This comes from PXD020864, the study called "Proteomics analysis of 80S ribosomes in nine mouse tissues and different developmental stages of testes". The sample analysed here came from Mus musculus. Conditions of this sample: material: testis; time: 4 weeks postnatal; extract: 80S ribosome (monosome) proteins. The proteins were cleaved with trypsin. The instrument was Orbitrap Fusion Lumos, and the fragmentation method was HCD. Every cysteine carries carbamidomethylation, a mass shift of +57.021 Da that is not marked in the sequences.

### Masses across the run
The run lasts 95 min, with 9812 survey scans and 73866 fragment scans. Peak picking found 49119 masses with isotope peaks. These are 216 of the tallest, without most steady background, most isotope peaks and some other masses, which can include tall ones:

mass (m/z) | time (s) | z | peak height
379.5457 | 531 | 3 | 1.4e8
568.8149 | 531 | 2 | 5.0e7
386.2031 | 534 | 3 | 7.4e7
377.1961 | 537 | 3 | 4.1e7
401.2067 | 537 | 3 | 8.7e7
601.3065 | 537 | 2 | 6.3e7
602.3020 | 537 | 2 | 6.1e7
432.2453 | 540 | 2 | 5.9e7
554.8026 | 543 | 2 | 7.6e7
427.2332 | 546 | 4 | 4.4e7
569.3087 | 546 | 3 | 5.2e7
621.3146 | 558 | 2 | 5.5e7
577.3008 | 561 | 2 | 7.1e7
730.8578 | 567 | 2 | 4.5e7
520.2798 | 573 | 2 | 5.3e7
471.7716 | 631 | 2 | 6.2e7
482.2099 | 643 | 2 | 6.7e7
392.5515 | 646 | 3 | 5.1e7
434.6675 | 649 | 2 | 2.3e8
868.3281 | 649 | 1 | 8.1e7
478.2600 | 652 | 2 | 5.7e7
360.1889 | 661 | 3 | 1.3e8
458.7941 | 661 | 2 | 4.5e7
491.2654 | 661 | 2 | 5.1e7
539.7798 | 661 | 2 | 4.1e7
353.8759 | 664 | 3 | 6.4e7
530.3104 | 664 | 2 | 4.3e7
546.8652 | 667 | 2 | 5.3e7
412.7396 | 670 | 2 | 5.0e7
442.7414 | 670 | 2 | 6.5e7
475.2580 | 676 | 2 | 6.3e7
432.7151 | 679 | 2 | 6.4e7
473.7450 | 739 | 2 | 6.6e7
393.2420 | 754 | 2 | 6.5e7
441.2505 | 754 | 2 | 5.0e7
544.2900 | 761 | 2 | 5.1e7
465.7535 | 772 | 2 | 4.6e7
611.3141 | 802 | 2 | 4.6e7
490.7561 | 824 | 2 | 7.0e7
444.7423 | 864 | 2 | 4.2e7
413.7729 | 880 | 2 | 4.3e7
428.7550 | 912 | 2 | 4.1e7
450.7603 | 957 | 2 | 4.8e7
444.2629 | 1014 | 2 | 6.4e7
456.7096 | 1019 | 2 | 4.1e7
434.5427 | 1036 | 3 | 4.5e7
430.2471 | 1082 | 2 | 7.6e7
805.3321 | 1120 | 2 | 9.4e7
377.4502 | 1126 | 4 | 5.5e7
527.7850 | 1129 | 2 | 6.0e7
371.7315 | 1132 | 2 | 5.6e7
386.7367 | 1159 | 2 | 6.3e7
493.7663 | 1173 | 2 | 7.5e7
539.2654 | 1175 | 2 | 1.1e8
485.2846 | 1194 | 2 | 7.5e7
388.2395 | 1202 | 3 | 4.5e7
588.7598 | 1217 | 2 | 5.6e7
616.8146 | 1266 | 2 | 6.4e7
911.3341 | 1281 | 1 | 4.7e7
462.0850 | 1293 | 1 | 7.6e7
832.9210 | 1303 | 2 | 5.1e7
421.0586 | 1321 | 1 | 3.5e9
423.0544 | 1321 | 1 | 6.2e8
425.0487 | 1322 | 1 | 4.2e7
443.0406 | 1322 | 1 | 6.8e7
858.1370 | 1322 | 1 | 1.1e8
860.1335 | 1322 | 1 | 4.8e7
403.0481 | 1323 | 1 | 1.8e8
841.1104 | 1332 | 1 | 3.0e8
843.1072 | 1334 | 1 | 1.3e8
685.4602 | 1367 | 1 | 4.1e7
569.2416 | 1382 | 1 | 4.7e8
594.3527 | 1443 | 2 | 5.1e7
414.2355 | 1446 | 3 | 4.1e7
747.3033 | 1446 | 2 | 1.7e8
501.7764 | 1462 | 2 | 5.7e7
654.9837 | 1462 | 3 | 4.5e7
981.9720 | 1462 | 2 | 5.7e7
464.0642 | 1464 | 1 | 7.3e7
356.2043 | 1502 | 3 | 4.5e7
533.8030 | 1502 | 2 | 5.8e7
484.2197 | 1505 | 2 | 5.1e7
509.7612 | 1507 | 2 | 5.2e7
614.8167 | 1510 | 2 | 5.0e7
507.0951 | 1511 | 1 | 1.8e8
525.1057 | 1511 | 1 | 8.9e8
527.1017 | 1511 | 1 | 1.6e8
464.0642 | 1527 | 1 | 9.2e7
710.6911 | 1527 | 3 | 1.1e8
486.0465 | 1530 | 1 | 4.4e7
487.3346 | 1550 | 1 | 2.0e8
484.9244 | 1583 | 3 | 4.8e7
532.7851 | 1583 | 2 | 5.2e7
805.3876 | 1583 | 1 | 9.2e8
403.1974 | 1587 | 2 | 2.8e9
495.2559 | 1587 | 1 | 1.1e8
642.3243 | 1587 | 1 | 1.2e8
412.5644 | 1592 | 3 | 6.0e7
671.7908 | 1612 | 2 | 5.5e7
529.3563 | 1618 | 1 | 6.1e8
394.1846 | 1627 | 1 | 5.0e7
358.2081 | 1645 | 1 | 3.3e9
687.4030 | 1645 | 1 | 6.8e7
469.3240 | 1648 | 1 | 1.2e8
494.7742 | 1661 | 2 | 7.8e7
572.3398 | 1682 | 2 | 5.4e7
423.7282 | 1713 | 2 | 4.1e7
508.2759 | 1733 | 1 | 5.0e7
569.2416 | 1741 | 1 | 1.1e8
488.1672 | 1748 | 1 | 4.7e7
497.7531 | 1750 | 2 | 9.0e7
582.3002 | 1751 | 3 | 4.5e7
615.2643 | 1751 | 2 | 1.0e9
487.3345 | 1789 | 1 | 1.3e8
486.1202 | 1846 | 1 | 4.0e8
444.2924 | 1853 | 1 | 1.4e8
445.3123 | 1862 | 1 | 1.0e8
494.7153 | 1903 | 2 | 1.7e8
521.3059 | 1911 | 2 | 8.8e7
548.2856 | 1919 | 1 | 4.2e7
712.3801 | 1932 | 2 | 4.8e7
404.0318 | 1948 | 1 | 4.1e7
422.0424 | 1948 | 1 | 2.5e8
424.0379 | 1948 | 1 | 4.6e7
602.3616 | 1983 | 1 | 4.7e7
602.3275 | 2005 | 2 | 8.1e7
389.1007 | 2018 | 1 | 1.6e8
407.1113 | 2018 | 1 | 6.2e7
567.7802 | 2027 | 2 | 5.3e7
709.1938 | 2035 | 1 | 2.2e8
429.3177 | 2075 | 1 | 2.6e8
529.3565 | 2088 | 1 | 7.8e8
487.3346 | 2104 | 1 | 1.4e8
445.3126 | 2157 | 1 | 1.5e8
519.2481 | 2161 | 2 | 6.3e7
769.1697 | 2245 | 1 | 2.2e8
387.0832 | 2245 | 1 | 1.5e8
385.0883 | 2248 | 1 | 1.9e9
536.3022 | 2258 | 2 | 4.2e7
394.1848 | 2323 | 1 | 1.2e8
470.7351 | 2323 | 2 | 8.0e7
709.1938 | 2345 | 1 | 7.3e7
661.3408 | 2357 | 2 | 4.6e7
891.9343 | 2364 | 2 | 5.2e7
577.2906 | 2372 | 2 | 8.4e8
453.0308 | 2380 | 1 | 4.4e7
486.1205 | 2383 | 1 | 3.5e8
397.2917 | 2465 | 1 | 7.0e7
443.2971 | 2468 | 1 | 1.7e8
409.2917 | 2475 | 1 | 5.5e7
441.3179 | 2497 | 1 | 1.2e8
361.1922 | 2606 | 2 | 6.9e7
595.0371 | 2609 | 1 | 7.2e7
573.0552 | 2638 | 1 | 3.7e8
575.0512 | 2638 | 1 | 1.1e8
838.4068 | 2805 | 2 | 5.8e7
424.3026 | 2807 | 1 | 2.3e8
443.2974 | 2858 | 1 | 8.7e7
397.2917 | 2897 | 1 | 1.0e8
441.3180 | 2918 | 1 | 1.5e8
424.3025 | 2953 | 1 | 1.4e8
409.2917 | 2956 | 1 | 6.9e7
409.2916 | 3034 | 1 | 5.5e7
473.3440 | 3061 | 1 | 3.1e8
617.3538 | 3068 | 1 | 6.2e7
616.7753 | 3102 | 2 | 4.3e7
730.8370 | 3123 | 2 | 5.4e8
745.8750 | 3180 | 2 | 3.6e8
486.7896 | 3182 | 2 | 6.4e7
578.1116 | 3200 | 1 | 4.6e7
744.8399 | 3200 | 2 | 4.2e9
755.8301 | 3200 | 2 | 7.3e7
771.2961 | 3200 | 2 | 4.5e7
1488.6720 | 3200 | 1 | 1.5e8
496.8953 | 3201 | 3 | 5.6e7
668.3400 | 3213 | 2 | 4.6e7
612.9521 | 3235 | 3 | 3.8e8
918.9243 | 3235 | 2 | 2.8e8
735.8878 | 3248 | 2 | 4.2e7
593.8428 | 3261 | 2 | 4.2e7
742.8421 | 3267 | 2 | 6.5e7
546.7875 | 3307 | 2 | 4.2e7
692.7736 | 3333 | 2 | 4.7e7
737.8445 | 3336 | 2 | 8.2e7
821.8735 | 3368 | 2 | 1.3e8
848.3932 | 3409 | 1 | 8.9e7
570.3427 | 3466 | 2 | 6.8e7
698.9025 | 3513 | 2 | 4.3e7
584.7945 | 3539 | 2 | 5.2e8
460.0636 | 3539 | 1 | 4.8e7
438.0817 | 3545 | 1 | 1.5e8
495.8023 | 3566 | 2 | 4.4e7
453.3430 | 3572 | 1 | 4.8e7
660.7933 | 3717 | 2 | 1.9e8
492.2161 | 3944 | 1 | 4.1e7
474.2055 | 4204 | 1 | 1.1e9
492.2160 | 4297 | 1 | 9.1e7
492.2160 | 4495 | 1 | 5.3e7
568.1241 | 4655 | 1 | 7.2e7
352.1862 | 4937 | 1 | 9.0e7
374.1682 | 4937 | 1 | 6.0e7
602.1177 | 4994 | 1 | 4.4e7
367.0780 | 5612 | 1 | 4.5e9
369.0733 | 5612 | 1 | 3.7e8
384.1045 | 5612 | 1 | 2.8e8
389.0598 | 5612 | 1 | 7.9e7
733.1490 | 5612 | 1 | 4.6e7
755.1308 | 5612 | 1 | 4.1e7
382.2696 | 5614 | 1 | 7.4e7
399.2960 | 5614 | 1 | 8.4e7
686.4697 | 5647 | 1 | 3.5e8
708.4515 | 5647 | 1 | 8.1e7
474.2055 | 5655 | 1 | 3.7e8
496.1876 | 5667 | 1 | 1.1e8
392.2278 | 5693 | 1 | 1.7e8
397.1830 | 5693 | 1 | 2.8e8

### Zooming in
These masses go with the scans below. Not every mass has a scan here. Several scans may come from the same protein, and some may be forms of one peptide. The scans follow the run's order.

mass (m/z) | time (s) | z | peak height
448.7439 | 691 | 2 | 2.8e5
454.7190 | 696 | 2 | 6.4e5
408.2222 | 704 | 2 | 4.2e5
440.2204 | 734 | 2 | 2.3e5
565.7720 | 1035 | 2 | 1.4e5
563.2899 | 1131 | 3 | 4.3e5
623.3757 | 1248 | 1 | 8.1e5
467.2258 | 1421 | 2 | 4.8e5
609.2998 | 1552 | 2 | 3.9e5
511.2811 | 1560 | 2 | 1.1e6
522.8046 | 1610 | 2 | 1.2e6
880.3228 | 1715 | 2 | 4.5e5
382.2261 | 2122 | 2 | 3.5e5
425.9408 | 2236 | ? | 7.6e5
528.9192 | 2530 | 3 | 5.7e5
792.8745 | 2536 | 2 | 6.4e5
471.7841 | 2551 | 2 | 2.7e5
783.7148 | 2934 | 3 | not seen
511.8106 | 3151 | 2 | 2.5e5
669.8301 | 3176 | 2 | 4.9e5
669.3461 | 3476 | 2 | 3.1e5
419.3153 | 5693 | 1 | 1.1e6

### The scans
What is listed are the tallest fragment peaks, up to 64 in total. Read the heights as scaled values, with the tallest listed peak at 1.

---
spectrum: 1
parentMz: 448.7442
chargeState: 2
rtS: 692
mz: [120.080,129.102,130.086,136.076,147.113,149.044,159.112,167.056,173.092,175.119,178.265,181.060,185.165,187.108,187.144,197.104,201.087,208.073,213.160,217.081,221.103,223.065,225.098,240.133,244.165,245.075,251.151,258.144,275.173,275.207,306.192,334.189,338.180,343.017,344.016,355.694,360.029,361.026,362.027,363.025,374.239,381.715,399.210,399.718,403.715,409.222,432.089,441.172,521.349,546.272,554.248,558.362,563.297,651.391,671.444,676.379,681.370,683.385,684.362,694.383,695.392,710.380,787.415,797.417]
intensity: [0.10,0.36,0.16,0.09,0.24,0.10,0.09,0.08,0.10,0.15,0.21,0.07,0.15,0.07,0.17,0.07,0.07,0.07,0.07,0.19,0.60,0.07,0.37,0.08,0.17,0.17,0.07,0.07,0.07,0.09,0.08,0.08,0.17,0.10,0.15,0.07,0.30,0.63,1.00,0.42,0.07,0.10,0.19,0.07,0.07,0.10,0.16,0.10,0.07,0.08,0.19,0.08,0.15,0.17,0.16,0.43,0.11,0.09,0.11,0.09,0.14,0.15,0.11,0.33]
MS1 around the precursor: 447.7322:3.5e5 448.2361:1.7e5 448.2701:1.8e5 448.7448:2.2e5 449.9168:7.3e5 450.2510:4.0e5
Interpretation: VSTDHLPK
Confidence: high
Not ruled out: none found
From: Cholesterol transporter ABCA5 (Abca5, Q8K448)
Fragment ions:
y1-H2O	129.102
y7	797.417
y1	147.113
y7++	399.210
y2	244.165
y1-NH3	130.086
y6	710.380
a2	159.112
y6++	355.694
b2	187.108

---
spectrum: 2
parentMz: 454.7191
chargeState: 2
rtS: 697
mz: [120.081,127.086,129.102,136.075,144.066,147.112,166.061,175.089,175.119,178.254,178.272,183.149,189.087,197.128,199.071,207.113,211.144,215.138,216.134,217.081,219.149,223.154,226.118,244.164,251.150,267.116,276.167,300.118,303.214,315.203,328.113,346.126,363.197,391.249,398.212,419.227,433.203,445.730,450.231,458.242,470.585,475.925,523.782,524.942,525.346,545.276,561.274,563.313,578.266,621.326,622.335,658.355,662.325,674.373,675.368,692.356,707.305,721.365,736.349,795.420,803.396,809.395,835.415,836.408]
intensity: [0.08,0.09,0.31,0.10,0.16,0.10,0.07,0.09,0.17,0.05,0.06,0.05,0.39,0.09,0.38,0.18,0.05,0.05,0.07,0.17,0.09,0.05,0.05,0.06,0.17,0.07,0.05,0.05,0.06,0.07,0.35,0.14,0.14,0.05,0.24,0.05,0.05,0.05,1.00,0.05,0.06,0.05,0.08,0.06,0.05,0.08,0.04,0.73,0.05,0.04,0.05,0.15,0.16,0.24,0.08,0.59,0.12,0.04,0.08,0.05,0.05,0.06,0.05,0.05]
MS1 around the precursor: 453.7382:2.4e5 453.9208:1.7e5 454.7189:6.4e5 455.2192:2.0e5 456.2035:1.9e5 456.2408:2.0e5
Interpretation: DTEISSTR
Confidence: very high
Not ruled out: none found
From: Sarcolemmal membrane-associated protein (Slmap, Q3URD3)
Fragment ions:
y4	450.231
y5	563.313
y6	692.356
a2	189.087
b2-H2O	199.071
b3-H2O	328.113
y1	175.119
b2	217.081
y3	363.197
b3	346.126
y2	276.167
y4-NH3	433.203

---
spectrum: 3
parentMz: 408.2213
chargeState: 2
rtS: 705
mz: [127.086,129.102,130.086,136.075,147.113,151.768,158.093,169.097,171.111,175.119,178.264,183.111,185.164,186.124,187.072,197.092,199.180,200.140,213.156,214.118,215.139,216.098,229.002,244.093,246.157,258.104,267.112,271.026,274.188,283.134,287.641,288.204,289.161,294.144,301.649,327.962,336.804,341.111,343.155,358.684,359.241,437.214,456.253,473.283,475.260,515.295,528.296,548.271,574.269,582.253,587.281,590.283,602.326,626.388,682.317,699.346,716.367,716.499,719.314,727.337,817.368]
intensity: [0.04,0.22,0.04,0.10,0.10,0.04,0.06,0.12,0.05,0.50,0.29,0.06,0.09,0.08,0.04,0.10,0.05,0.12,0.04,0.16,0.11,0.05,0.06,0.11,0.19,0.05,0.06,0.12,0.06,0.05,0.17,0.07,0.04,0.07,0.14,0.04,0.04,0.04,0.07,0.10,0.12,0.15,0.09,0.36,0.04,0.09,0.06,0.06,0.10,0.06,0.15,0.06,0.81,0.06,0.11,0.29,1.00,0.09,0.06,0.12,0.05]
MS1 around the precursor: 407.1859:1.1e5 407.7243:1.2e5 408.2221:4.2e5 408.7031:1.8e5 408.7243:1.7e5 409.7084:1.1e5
Interpretation: VNENLAR
Confidence: very high
Not ruled out: none found
From: Microtubule nucleation factor SSNA1 (Ssna1, Q9JJ94)
Fragment ions:
y6	716.367
y5	602.326
y1	175.119
y4	473.283
y6-NH3	699.346
y2	246.157
b2	214.118
y3	359.241
int NE	244.093
y6++	358.684
b2-NH3	197.092
y4-NH3	456.253
a2	186.124
y1-NH3	158.093
int NE-CO	216.098

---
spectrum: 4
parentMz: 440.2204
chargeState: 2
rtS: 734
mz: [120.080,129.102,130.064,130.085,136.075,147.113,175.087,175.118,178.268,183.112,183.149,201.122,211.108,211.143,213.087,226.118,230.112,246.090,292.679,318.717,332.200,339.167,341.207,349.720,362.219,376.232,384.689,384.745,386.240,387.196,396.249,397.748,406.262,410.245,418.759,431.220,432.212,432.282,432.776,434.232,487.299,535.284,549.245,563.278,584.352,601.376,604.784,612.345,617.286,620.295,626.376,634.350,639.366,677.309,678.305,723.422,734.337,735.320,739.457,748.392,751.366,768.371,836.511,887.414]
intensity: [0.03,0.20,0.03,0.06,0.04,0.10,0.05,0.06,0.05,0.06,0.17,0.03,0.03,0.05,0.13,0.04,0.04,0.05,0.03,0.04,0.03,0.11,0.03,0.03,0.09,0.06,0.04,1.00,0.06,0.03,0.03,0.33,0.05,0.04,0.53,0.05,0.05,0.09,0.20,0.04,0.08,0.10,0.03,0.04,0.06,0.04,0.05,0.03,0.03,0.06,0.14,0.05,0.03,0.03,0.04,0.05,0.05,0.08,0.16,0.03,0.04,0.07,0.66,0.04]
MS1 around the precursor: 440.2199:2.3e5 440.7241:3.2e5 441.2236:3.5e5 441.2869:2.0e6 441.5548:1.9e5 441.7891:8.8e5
Interpretation: MNVTSTAR
Confidence: high
Not ruled out: none found
From: S phase cyclin A-associated protein in the ER (Scaper, F8VQ70)
Fragment ions:
y5	535.284
y1	175.118
y6	634.350
parent-H2O++	431.220
b2	246.090
y4	434.232
y7	748.392

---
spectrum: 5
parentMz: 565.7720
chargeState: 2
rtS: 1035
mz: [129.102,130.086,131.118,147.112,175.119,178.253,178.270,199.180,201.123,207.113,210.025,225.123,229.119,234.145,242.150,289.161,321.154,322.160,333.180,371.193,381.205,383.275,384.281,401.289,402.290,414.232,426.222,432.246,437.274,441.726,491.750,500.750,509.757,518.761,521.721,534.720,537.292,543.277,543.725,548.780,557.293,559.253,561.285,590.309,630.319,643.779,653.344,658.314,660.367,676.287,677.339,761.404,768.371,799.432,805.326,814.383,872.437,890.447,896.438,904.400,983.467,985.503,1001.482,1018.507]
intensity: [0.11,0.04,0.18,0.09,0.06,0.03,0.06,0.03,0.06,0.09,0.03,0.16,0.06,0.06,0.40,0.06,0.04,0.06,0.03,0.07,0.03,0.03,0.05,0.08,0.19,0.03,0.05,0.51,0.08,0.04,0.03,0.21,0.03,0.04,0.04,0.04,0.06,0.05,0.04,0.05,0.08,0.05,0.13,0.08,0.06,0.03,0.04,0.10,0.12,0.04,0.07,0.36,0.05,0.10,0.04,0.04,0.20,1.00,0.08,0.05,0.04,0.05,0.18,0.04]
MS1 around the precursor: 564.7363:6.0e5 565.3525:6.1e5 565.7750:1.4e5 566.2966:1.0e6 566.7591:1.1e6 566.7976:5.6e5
Interpretation: SFQDNLHNR
Confidence: moderate
Not ruled out: none found
From: Zinc finger matrin-type protein 5 (Zmat5, Q9CQR5), if the peptide is right
Fragment ions:
a2	207.113
y7	896.438
y1	175.119
y2	289.161
y6	768.371
y3	426.222
y5	653.344
Another precursor seems to contribute: LQETVEPTSK (2+), giving y1 147.112, y2 234.145, b2 242.150, b3 371.193, y4 432.246, y5 561.285, y7 761.404, y8 890.447, y9 1018.507

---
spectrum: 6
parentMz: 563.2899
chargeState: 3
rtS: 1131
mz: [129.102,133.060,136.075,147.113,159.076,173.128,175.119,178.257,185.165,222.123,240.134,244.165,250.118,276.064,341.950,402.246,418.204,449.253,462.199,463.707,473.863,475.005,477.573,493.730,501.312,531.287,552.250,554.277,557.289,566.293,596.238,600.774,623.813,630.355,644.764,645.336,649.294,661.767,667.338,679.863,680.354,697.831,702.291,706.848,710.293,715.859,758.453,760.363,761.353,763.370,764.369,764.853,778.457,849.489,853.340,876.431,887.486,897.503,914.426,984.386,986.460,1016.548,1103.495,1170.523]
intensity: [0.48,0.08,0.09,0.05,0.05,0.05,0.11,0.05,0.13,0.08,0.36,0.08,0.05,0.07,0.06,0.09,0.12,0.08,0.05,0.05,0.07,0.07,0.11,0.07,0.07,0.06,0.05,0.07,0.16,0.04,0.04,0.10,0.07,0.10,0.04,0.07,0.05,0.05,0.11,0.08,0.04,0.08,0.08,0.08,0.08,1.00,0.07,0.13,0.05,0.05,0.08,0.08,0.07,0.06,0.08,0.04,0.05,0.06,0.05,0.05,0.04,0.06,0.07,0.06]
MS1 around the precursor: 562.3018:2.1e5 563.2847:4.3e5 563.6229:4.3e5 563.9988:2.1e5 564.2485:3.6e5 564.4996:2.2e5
Interpretation: EKPSTEEEKEVGGLR
Confidence: very high
Not ruled out: none found
From: Zinc transporter SLC39A7 (Slc39a7, Q31125)
Fragment ions:
y13++	715.859
b2-H2O	240.134
parent-H2O+++	557.289
y12++	667.338
y1	175.119
y13+++	477.573
y6	630.355
y4	402.246
y13-H2O++	706.848
y7	758.453
y5	501.312
y11++	623.813
b10-NH3	1170.523
y9	1016.548
y8	887.486

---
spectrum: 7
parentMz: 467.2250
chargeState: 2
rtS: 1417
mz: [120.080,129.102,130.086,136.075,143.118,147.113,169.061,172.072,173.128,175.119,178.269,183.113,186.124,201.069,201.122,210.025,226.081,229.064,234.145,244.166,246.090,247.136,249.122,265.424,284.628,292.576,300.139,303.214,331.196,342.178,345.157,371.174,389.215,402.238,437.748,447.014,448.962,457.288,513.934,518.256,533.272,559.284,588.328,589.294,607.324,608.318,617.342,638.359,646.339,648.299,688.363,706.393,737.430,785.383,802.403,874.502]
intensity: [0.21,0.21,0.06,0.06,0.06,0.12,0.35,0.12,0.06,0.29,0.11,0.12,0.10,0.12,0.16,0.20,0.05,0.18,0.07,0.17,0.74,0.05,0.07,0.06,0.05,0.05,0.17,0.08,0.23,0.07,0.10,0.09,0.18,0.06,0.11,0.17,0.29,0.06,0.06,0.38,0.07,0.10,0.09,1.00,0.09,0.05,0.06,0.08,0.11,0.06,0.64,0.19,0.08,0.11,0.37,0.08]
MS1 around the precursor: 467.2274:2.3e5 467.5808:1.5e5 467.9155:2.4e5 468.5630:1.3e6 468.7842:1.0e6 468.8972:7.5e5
Interpretation: MNVAEVDR
Confidence: very high
Not ruled out: none found
From: Small ribosomal subunit protein eS21 (Rps21, Q9CQR2)
Fragment ions:
y5	589.294
b2	246.090
y6	688.363
y4	518.256
y7	802.403
y1	175.119
y3	389.215
b2-NH3	229.064
y7-NH3	785.383
b3	345.157

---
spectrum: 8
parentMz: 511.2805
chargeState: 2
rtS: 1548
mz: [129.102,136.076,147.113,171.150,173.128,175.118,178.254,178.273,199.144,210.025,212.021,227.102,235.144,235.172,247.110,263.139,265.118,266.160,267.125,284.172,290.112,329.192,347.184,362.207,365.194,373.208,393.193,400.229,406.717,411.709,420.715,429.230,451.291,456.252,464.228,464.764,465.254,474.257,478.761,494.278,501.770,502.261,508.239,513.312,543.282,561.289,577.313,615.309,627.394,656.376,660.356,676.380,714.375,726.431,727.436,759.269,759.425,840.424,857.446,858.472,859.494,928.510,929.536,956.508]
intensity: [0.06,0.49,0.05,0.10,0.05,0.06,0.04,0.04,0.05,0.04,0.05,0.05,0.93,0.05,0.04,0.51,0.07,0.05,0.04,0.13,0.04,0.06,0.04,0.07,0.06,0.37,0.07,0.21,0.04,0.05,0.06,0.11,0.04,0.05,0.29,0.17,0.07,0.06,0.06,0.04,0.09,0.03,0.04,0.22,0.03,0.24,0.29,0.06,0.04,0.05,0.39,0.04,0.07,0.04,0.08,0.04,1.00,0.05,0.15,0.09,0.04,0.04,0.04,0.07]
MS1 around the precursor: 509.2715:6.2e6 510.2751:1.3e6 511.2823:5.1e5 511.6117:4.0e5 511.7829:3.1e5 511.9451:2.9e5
Interpretation: YVVVSTPEK
Confidence: very high
Not ruled out: none found
From: Basigin (Bsg, P18572)
Fragment ions:
y7	759.425
a2	235.144
b2	263.139
imm. Y	136.076
y6	660.356
y3	373.208
y5	561.289
b8-H2O	857.446
int VV-CO	171.150
b3	362.207
y4	474.257
y1-H2O	129.102
y1	147.113
int PE	227.102
int VV	199.144
y5-H2O	543.282
Another precursor seems to contribute: KREELSNVLAAM[Oxidation]R (3+), giving y1 175.118, y3 393.193, y4 464.228, y5 577.313, b5 656.376, y6 676.380

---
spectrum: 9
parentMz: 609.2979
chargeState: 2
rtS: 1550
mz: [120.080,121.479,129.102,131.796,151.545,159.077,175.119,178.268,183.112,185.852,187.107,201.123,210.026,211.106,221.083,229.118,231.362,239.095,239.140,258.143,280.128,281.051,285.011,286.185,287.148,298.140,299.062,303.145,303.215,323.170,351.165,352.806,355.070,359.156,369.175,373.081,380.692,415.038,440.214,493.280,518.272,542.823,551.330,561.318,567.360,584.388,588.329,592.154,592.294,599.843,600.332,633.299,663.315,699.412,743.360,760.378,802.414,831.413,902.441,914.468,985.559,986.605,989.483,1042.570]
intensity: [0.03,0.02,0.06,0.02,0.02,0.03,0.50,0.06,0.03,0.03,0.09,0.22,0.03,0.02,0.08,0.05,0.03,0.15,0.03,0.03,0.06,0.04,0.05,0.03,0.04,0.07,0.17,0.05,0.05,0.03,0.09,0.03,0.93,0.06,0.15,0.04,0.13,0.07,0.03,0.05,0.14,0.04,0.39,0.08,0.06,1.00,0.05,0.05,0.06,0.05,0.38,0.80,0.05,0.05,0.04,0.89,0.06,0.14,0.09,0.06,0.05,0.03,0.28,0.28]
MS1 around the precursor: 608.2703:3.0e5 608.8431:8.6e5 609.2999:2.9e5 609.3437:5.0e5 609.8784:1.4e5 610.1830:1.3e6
Interpretation: EVSAAPAICSGR
Confidence: very high
Not ruled out: none found
From: 1700074P13Rik protein (Prss59, Q9D9G7)
Fragment ions:
y7	760.378
y1	175.119
y10	989.483
a2	201.123
b4-H2O	369.175
y8	831.413
y7++	380.692
b3-H2O	298.140
b2	229.118
b5-H2O	440.214
int VSA	258.143
b2-H2O	211.106

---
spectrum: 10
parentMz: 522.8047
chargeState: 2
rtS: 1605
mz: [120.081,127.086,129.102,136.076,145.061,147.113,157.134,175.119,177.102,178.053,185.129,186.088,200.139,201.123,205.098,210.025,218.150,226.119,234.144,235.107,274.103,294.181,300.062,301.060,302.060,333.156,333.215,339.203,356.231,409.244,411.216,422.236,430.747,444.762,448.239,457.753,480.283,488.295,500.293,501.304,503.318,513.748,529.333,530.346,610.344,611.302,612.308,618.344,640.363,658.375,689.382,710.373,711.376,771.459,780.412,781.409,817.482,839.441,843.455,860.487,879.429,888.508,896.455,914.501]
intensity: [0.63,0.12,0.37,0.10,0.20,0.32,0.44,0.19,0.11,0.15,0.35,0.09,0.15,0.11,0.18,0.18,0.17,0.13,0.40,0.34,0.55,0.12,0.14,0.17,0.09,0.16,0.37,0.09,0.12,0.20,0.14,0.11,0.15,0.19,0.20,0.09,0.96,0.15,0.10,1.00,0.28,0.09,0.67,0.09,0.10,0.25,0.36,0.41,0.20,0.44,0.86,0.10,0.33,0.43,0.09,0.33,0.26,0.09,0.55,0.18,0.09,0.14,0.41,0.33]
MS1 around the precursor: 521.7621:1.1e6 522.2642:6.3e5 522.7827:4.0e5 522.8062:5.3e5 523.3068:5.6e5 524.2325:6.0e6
Interpretation: LAK[Carbamyl]ADGIVSK
Confidence: moderate
Not ruled out: [Carbamyl]-LAKADGIVSK, very low
The peaks do not settle the modification site.
From: Small ribosomal subunit protein eS21 (Rps21, Q9CQR2)
Fragment ions for the leading candidate:
y7	689.382
y8-NH3	843.455
a2	157.134
y6	618.344
y2	234.144
y3	333.215
y1-H2O	129.102
b2	185.129
y9-NH3	914.501
y1	147.113
y5	503.318
y8	860.487
y8++	430.747
b3	356.231
y8-NH3++	422.236
y9-NH3++	457.753
b3-NH3	339.203

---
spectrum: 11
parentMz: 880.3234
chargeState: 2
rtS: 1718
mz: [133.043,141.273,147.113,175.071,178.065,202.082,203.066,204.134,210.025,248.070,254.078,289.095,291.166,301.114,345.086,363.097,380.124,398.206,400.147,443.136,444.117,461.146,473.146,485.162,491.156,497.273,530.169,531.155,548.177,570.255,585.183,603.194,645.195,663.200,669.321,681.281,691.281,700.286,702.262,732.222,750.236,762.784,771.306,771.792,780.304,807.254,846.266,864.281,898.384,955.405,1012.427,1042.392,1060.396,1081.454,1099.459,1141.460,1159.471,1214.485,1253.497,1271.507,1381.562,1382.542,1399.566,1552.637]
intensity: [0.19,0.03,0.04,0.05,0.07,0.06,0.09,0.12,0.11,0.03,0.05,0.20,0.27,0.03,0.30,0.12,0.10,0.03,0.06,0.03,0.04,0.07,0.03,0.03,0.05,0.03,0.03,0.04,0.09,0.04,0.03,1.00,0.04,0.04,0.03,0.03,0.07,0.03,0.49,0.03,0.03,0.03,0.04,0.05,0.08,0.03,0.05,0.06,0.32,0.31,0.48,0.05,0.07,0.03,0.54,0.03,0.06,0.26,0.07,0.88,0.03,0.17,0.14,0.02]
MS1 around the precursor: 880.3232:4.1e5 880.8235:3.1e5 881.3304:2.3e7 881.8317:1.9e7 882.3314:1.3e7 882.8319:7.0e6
Interpretation: unidentified

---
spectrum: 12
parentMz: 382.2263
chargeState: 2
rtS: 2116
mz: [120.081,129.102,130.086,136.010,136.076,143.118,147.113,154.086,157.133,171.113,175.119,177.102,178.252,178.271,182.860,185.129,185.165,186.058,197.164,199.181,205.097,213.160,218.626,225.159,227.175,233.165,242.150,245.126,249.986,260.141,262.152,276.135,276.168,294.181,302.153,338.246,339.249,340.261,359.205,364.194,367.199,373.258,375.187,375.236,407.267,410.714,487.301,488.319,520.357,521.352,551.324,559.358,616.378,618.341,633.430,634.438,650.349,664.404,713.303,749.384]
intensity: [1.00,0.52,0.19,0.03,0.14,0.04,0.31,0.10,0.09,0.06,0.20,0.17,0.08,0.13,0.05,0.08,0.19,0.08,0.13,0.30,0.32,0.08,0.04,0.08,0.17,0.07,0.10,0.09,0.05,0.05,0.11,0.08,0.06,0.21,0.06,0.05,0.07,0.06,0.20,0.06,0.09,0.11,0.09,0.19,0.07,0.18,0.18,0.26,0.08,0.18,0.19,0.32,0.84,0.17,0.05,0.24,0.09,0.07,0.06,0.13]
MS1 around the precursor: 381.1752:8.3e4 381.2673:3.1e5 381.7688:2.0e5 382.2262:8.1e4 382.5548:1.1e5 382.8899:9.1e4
Interpretation: FGALISR
Confidence: very high
Not ruled out: none found
From: Proline-, glutamic acid- and leucine-rich protein 1 (Pelp1, Q9DBD5)
Fragment ions:
imm. F	120.081
y6	616.378
y5	559.358
b2	205.097
y4	488.319
y1	175.119
y3	375.236
a2	177.102
y2	262.152
int GAL	242.150
y2-NH3	245.126
b3	276.135

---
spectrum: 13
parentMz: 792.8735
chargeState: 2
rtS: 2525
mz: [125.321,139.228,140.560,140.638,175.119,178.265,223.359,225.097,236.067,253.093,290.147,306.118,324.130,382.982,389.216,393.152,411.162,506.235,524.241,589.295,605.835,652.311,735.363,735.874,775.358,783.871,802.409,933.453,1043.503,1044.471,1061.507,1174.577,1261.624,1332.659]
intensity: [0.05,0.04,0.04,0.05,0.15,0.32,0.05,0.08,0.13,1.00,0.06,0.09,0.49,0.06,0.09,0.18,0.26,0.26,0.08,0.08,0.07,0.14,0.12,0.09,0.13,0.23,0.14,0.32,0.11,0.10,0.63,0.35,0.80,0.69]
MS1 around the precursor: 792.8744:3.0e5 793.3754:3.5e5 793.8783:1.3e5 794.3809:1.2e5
Compared with scan 7, this peptide measures about 651.30 Da heavier. Shared peaks include scan 7's y1, y3, y5 and y7.
Interpretation: DHASIQMNVAEVDR
Confidence: very high
Not ruled out: none found
From: Small ribosomal subunit protein eS21 (Rps21, Q9CQR2)
Fragment ions:
b2	253.093
y11	1261.624
y12	1332.659
y9	1061.507
b3	324.130
y10	1174.577
y8	933.453
b4	411.162
b5-H2O	506.235
parent-H2O++	783.871
b4-H2O	393.152
y1	175.119
y7	802.409
b6	652.311
y13++	735.363
y9-H2O	1043.503
y9-NH3	1044.471
b3-H2O	306.118
y3	389.216
a2	225.097
y5	589.295
b5	524.241
y2	290.147

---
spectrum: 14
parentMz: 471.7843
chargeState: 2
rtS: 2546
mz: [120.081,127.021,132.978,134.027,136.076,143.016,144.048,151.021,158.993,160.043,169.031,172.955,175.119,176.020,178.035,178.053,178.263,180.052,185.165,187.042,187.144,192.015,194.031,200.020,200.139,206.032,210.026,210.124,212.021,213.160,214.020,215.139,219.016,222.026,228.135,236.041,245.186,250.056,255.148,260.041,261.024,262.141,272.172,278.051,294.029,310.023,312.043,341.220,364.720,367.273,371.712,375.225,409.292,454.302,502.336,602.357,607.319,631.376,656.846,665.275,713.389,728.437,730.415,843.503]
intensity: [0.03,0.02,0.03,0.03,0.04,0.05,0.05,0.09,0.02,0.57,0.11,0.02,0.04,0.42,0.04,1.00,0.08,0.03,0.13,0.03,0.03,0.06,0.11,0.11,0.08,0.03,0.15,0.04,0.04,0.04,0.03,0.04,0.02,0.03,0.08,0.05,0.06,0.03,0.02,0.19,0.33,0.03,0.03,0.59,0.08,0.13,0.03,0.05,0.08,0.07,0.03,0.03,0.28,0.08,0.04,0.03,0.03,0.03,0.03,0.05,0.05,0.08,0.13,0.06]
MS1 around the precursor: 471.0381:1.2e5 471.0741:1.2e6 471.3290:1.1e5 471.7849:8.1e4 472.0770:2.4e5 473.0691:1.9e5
Interpretation: VLQNLLDK
Confidence: high
Not ruled out: none found
From: Histone H1.9 (H1-9, Q9QYL0)
Fragment ions:
a2	185.165
y6	730.415
y7	843.503
y6-NH3	713.389
b3	341.220
b2	213.160
y3	375.225
y2	262.141
y5	602.357

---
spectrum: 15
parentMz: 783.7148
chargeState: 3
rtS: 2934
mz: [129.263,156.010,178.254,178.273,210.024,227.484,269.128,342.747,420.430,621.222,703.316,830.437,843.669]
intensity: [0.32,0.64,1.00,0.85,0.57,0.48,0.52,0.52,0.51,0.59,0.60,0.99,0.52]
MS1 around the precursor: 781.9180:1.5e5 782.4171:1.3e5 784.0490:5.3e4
Interpretation: SKDDSDKENICLLPEESIQK at M+1
Confidence: low
Not ruled out: none found
From: S phase cyclin A-associated protein in the ER (Scaper, F8VQ70), if the peptide is right
Fragment ions:
y7	830.437
b12++	703.316

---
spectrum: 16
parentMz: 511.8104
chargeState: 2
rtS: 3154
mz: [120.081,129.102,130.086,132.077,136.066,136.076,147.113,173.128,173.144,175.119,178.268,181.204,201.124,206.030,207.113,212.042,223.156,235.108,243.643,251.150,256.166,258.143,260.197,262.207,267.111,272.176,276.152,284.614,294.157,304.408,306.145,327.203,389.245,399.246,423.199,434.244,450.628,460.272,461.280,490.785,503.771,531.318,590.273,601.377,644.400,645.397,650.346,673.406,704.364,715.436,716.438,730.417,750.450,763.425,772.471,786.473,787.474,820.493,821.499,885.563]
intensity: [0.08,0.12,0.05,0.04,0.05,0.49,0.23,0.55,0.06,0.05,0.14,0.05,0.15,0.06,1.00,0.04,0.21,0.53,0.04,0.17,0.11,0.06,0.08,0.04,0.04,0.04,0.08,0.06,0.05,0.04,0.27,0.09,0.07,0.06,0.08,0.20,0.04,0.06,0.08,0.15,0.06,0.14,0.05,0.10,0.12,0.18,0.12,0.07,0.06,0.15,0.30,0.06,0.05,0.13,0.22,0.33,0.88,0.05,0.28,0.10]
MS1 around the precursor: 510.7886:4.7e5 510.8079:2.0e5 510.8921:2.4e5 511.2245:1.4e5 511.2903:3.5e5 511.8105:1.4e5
Interpretation: HIVWNLLK
Confidence: very high
Not ruled out: none found
From: Cholesterol transporter ABCA5 (Abca5, Q8K448)
Fragment ions:
y1	147.113
y6	772.471
a2	223.156
b2	251.150
b6	763.425
y1-H2O	129.102
b5	650.346
y7	885.563
y2	260.197
y5	673.406
y1-NH3	130.086
Another precursor seems to contribute: AYAALAALEK (2+), giving b2 235.108, b3 306.145, y6 644.400, y7 715.436, y8 786.473

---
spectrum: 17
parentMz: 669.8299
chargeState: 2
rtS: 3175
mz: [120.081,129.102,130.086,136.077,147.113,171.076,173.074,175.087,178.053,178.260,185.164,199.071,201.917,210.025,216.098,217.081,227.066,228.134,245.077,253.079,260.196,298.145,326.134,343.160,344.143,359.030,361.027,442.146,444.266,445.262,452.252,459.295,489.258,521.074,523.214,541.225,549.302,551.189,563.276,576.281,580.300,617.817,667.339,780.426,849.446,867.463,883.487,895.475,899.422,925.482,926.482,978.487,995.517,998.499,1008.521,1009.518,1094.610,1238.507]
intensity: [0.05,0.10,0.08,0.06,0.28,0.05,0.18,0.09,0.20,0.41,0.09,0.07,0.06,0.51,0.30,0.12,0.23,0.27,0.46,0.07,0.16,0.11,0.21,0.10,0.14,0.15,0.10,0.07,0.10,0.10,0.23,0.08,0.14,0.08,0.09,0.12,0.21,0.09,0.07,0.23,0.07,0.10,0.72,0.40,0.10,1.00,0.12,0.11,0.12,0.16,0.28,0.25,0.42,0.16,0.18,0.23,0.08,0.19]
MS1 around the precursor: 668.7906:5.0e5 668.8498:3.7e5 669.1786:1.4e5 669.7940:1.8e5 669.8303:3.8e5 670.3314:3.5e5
Interpretation: EDVQSLSQSFAK
Confidence: very high
Not ruled out: none found
From: Cholesterol transporter ABCA5 (Abca5, Q8K448)
Fragment ions:
y8	867.463
y6	667.339
b2	245.077
y9	995.517
y7	780.426
int QS	216.098
y1	147.113
int VQ	228.134
y9-NH3	978.487
b2-H2O	227.066
y4	452.252
b3-H2O	326.134
y9-H2O++	489.258
b3	344.143
a2	217.081
b5-H2O	541.225
y1-H2O	129.102
y8-H2O	849.446
int DVQ	343.160
y1-NH3	130.086
y5	580.300
y5-NH3	563.276
imm. F	120.081

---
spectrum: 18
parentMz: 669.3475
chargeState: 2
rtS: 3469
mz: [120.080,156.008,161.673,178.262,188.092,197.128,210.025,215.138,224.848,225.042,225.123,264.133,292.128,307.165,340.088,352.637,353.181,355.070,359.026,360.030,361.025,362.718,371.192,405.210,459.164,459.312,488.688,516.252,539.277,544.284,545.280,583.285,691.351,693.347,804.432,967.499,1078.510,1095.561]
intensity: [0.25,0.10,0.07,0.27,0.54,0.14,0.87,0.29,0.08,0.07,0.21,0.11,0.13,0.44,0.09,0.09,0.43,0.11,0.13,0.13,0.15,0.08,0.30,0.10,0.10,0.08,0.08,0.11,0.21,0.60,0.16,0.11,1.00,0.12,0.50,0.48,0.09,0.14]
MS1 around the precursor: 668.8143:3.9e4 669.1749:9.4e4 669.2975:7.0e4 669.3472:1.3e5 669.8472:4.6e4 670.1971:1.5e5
Interpretation: EIQYIFPNASR
Confidence: very high
Not ruled out: none found
From: Cholesterol transporter ABCA5 (Abca5, Q8K448)
Fragment ions:
y6	691.351
y5	544.284
y7	804.432
y8	967.499
b3-H2O	353.181
b3	371.192
a2	215.138
imm. F	120.080
b2-H2O	225.123
y9-H2O++	539.277
y9	1095.561
int QY	292.128
y5-NH3++	264.133
int IQY	405.210

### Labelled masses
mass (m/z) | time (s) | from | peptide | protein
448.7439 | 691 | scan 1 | VSTDHLPK | Abca5
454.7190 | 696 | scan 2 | DTEISSTR | Slmap
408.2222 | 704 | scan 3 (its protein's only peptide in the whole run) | VNENLAR | Ssna1 (rests on one peptide)
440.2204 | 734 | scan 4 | MNVTSTAR | Scaper
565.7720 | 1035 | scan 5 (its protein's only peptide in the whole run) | SFQDNLHNR (uncertain) | Zmat5, if the peptide is right (rests on one peptide)
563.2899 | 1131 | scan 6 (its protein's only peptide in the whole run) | EKPSTEEEKEVGGLR | Slc39a7 (rests on one peptide)
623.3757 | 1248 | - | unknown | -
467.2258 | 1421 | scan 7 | MNVAEVDR | Rps21
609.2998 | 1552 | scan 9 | EVSAAPAICSGR | Prss59
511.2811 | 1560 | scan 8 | YVVVSTPEK | Bsg
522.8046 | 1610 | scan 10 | LAK[Carbamyl]ADGIVSK (site uncertain) | Rps21
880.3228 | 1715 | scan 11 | unknown | -
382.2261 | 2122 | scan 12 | FGALISR | Pelp1
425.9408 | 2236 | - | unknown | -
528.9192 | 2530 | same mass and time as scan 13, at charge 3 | DHASIQMNVAEVDR | Rps21
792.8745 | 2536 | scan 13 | DHASIQMNVAEVDR | Rps21
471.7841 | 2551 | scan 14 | VLQNLLDK | H1-9
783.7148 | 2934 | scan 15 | SKDDSDKENICLLPEESIQK at M+1 (uncertain) | Scaper, if the peptide is right
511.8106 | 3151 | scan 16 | HIVWNLLK | Abca5
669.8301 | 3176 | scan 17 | EDVQSLSQSFAK | Abca5
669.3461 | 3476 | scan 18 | EIQYIFPNASR | Abca5
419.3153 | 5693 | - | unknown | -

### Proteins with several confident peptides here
- Scans 1, 16, 17 and 18: 4 peptides of Cholesterol transporter ABCA5 (Abca5, Q8K448). These scans cover residues 95-102, 651-658, 1549-1559 and 1574-1585 of its 1642 residues.
- Scans 7, 10 and 13: 3 peptides of Small ribosomal subunit protein eS21 (Rps21, Q9CQR2). These scans cover residues 28-41 and 72-81 of its 83 residues.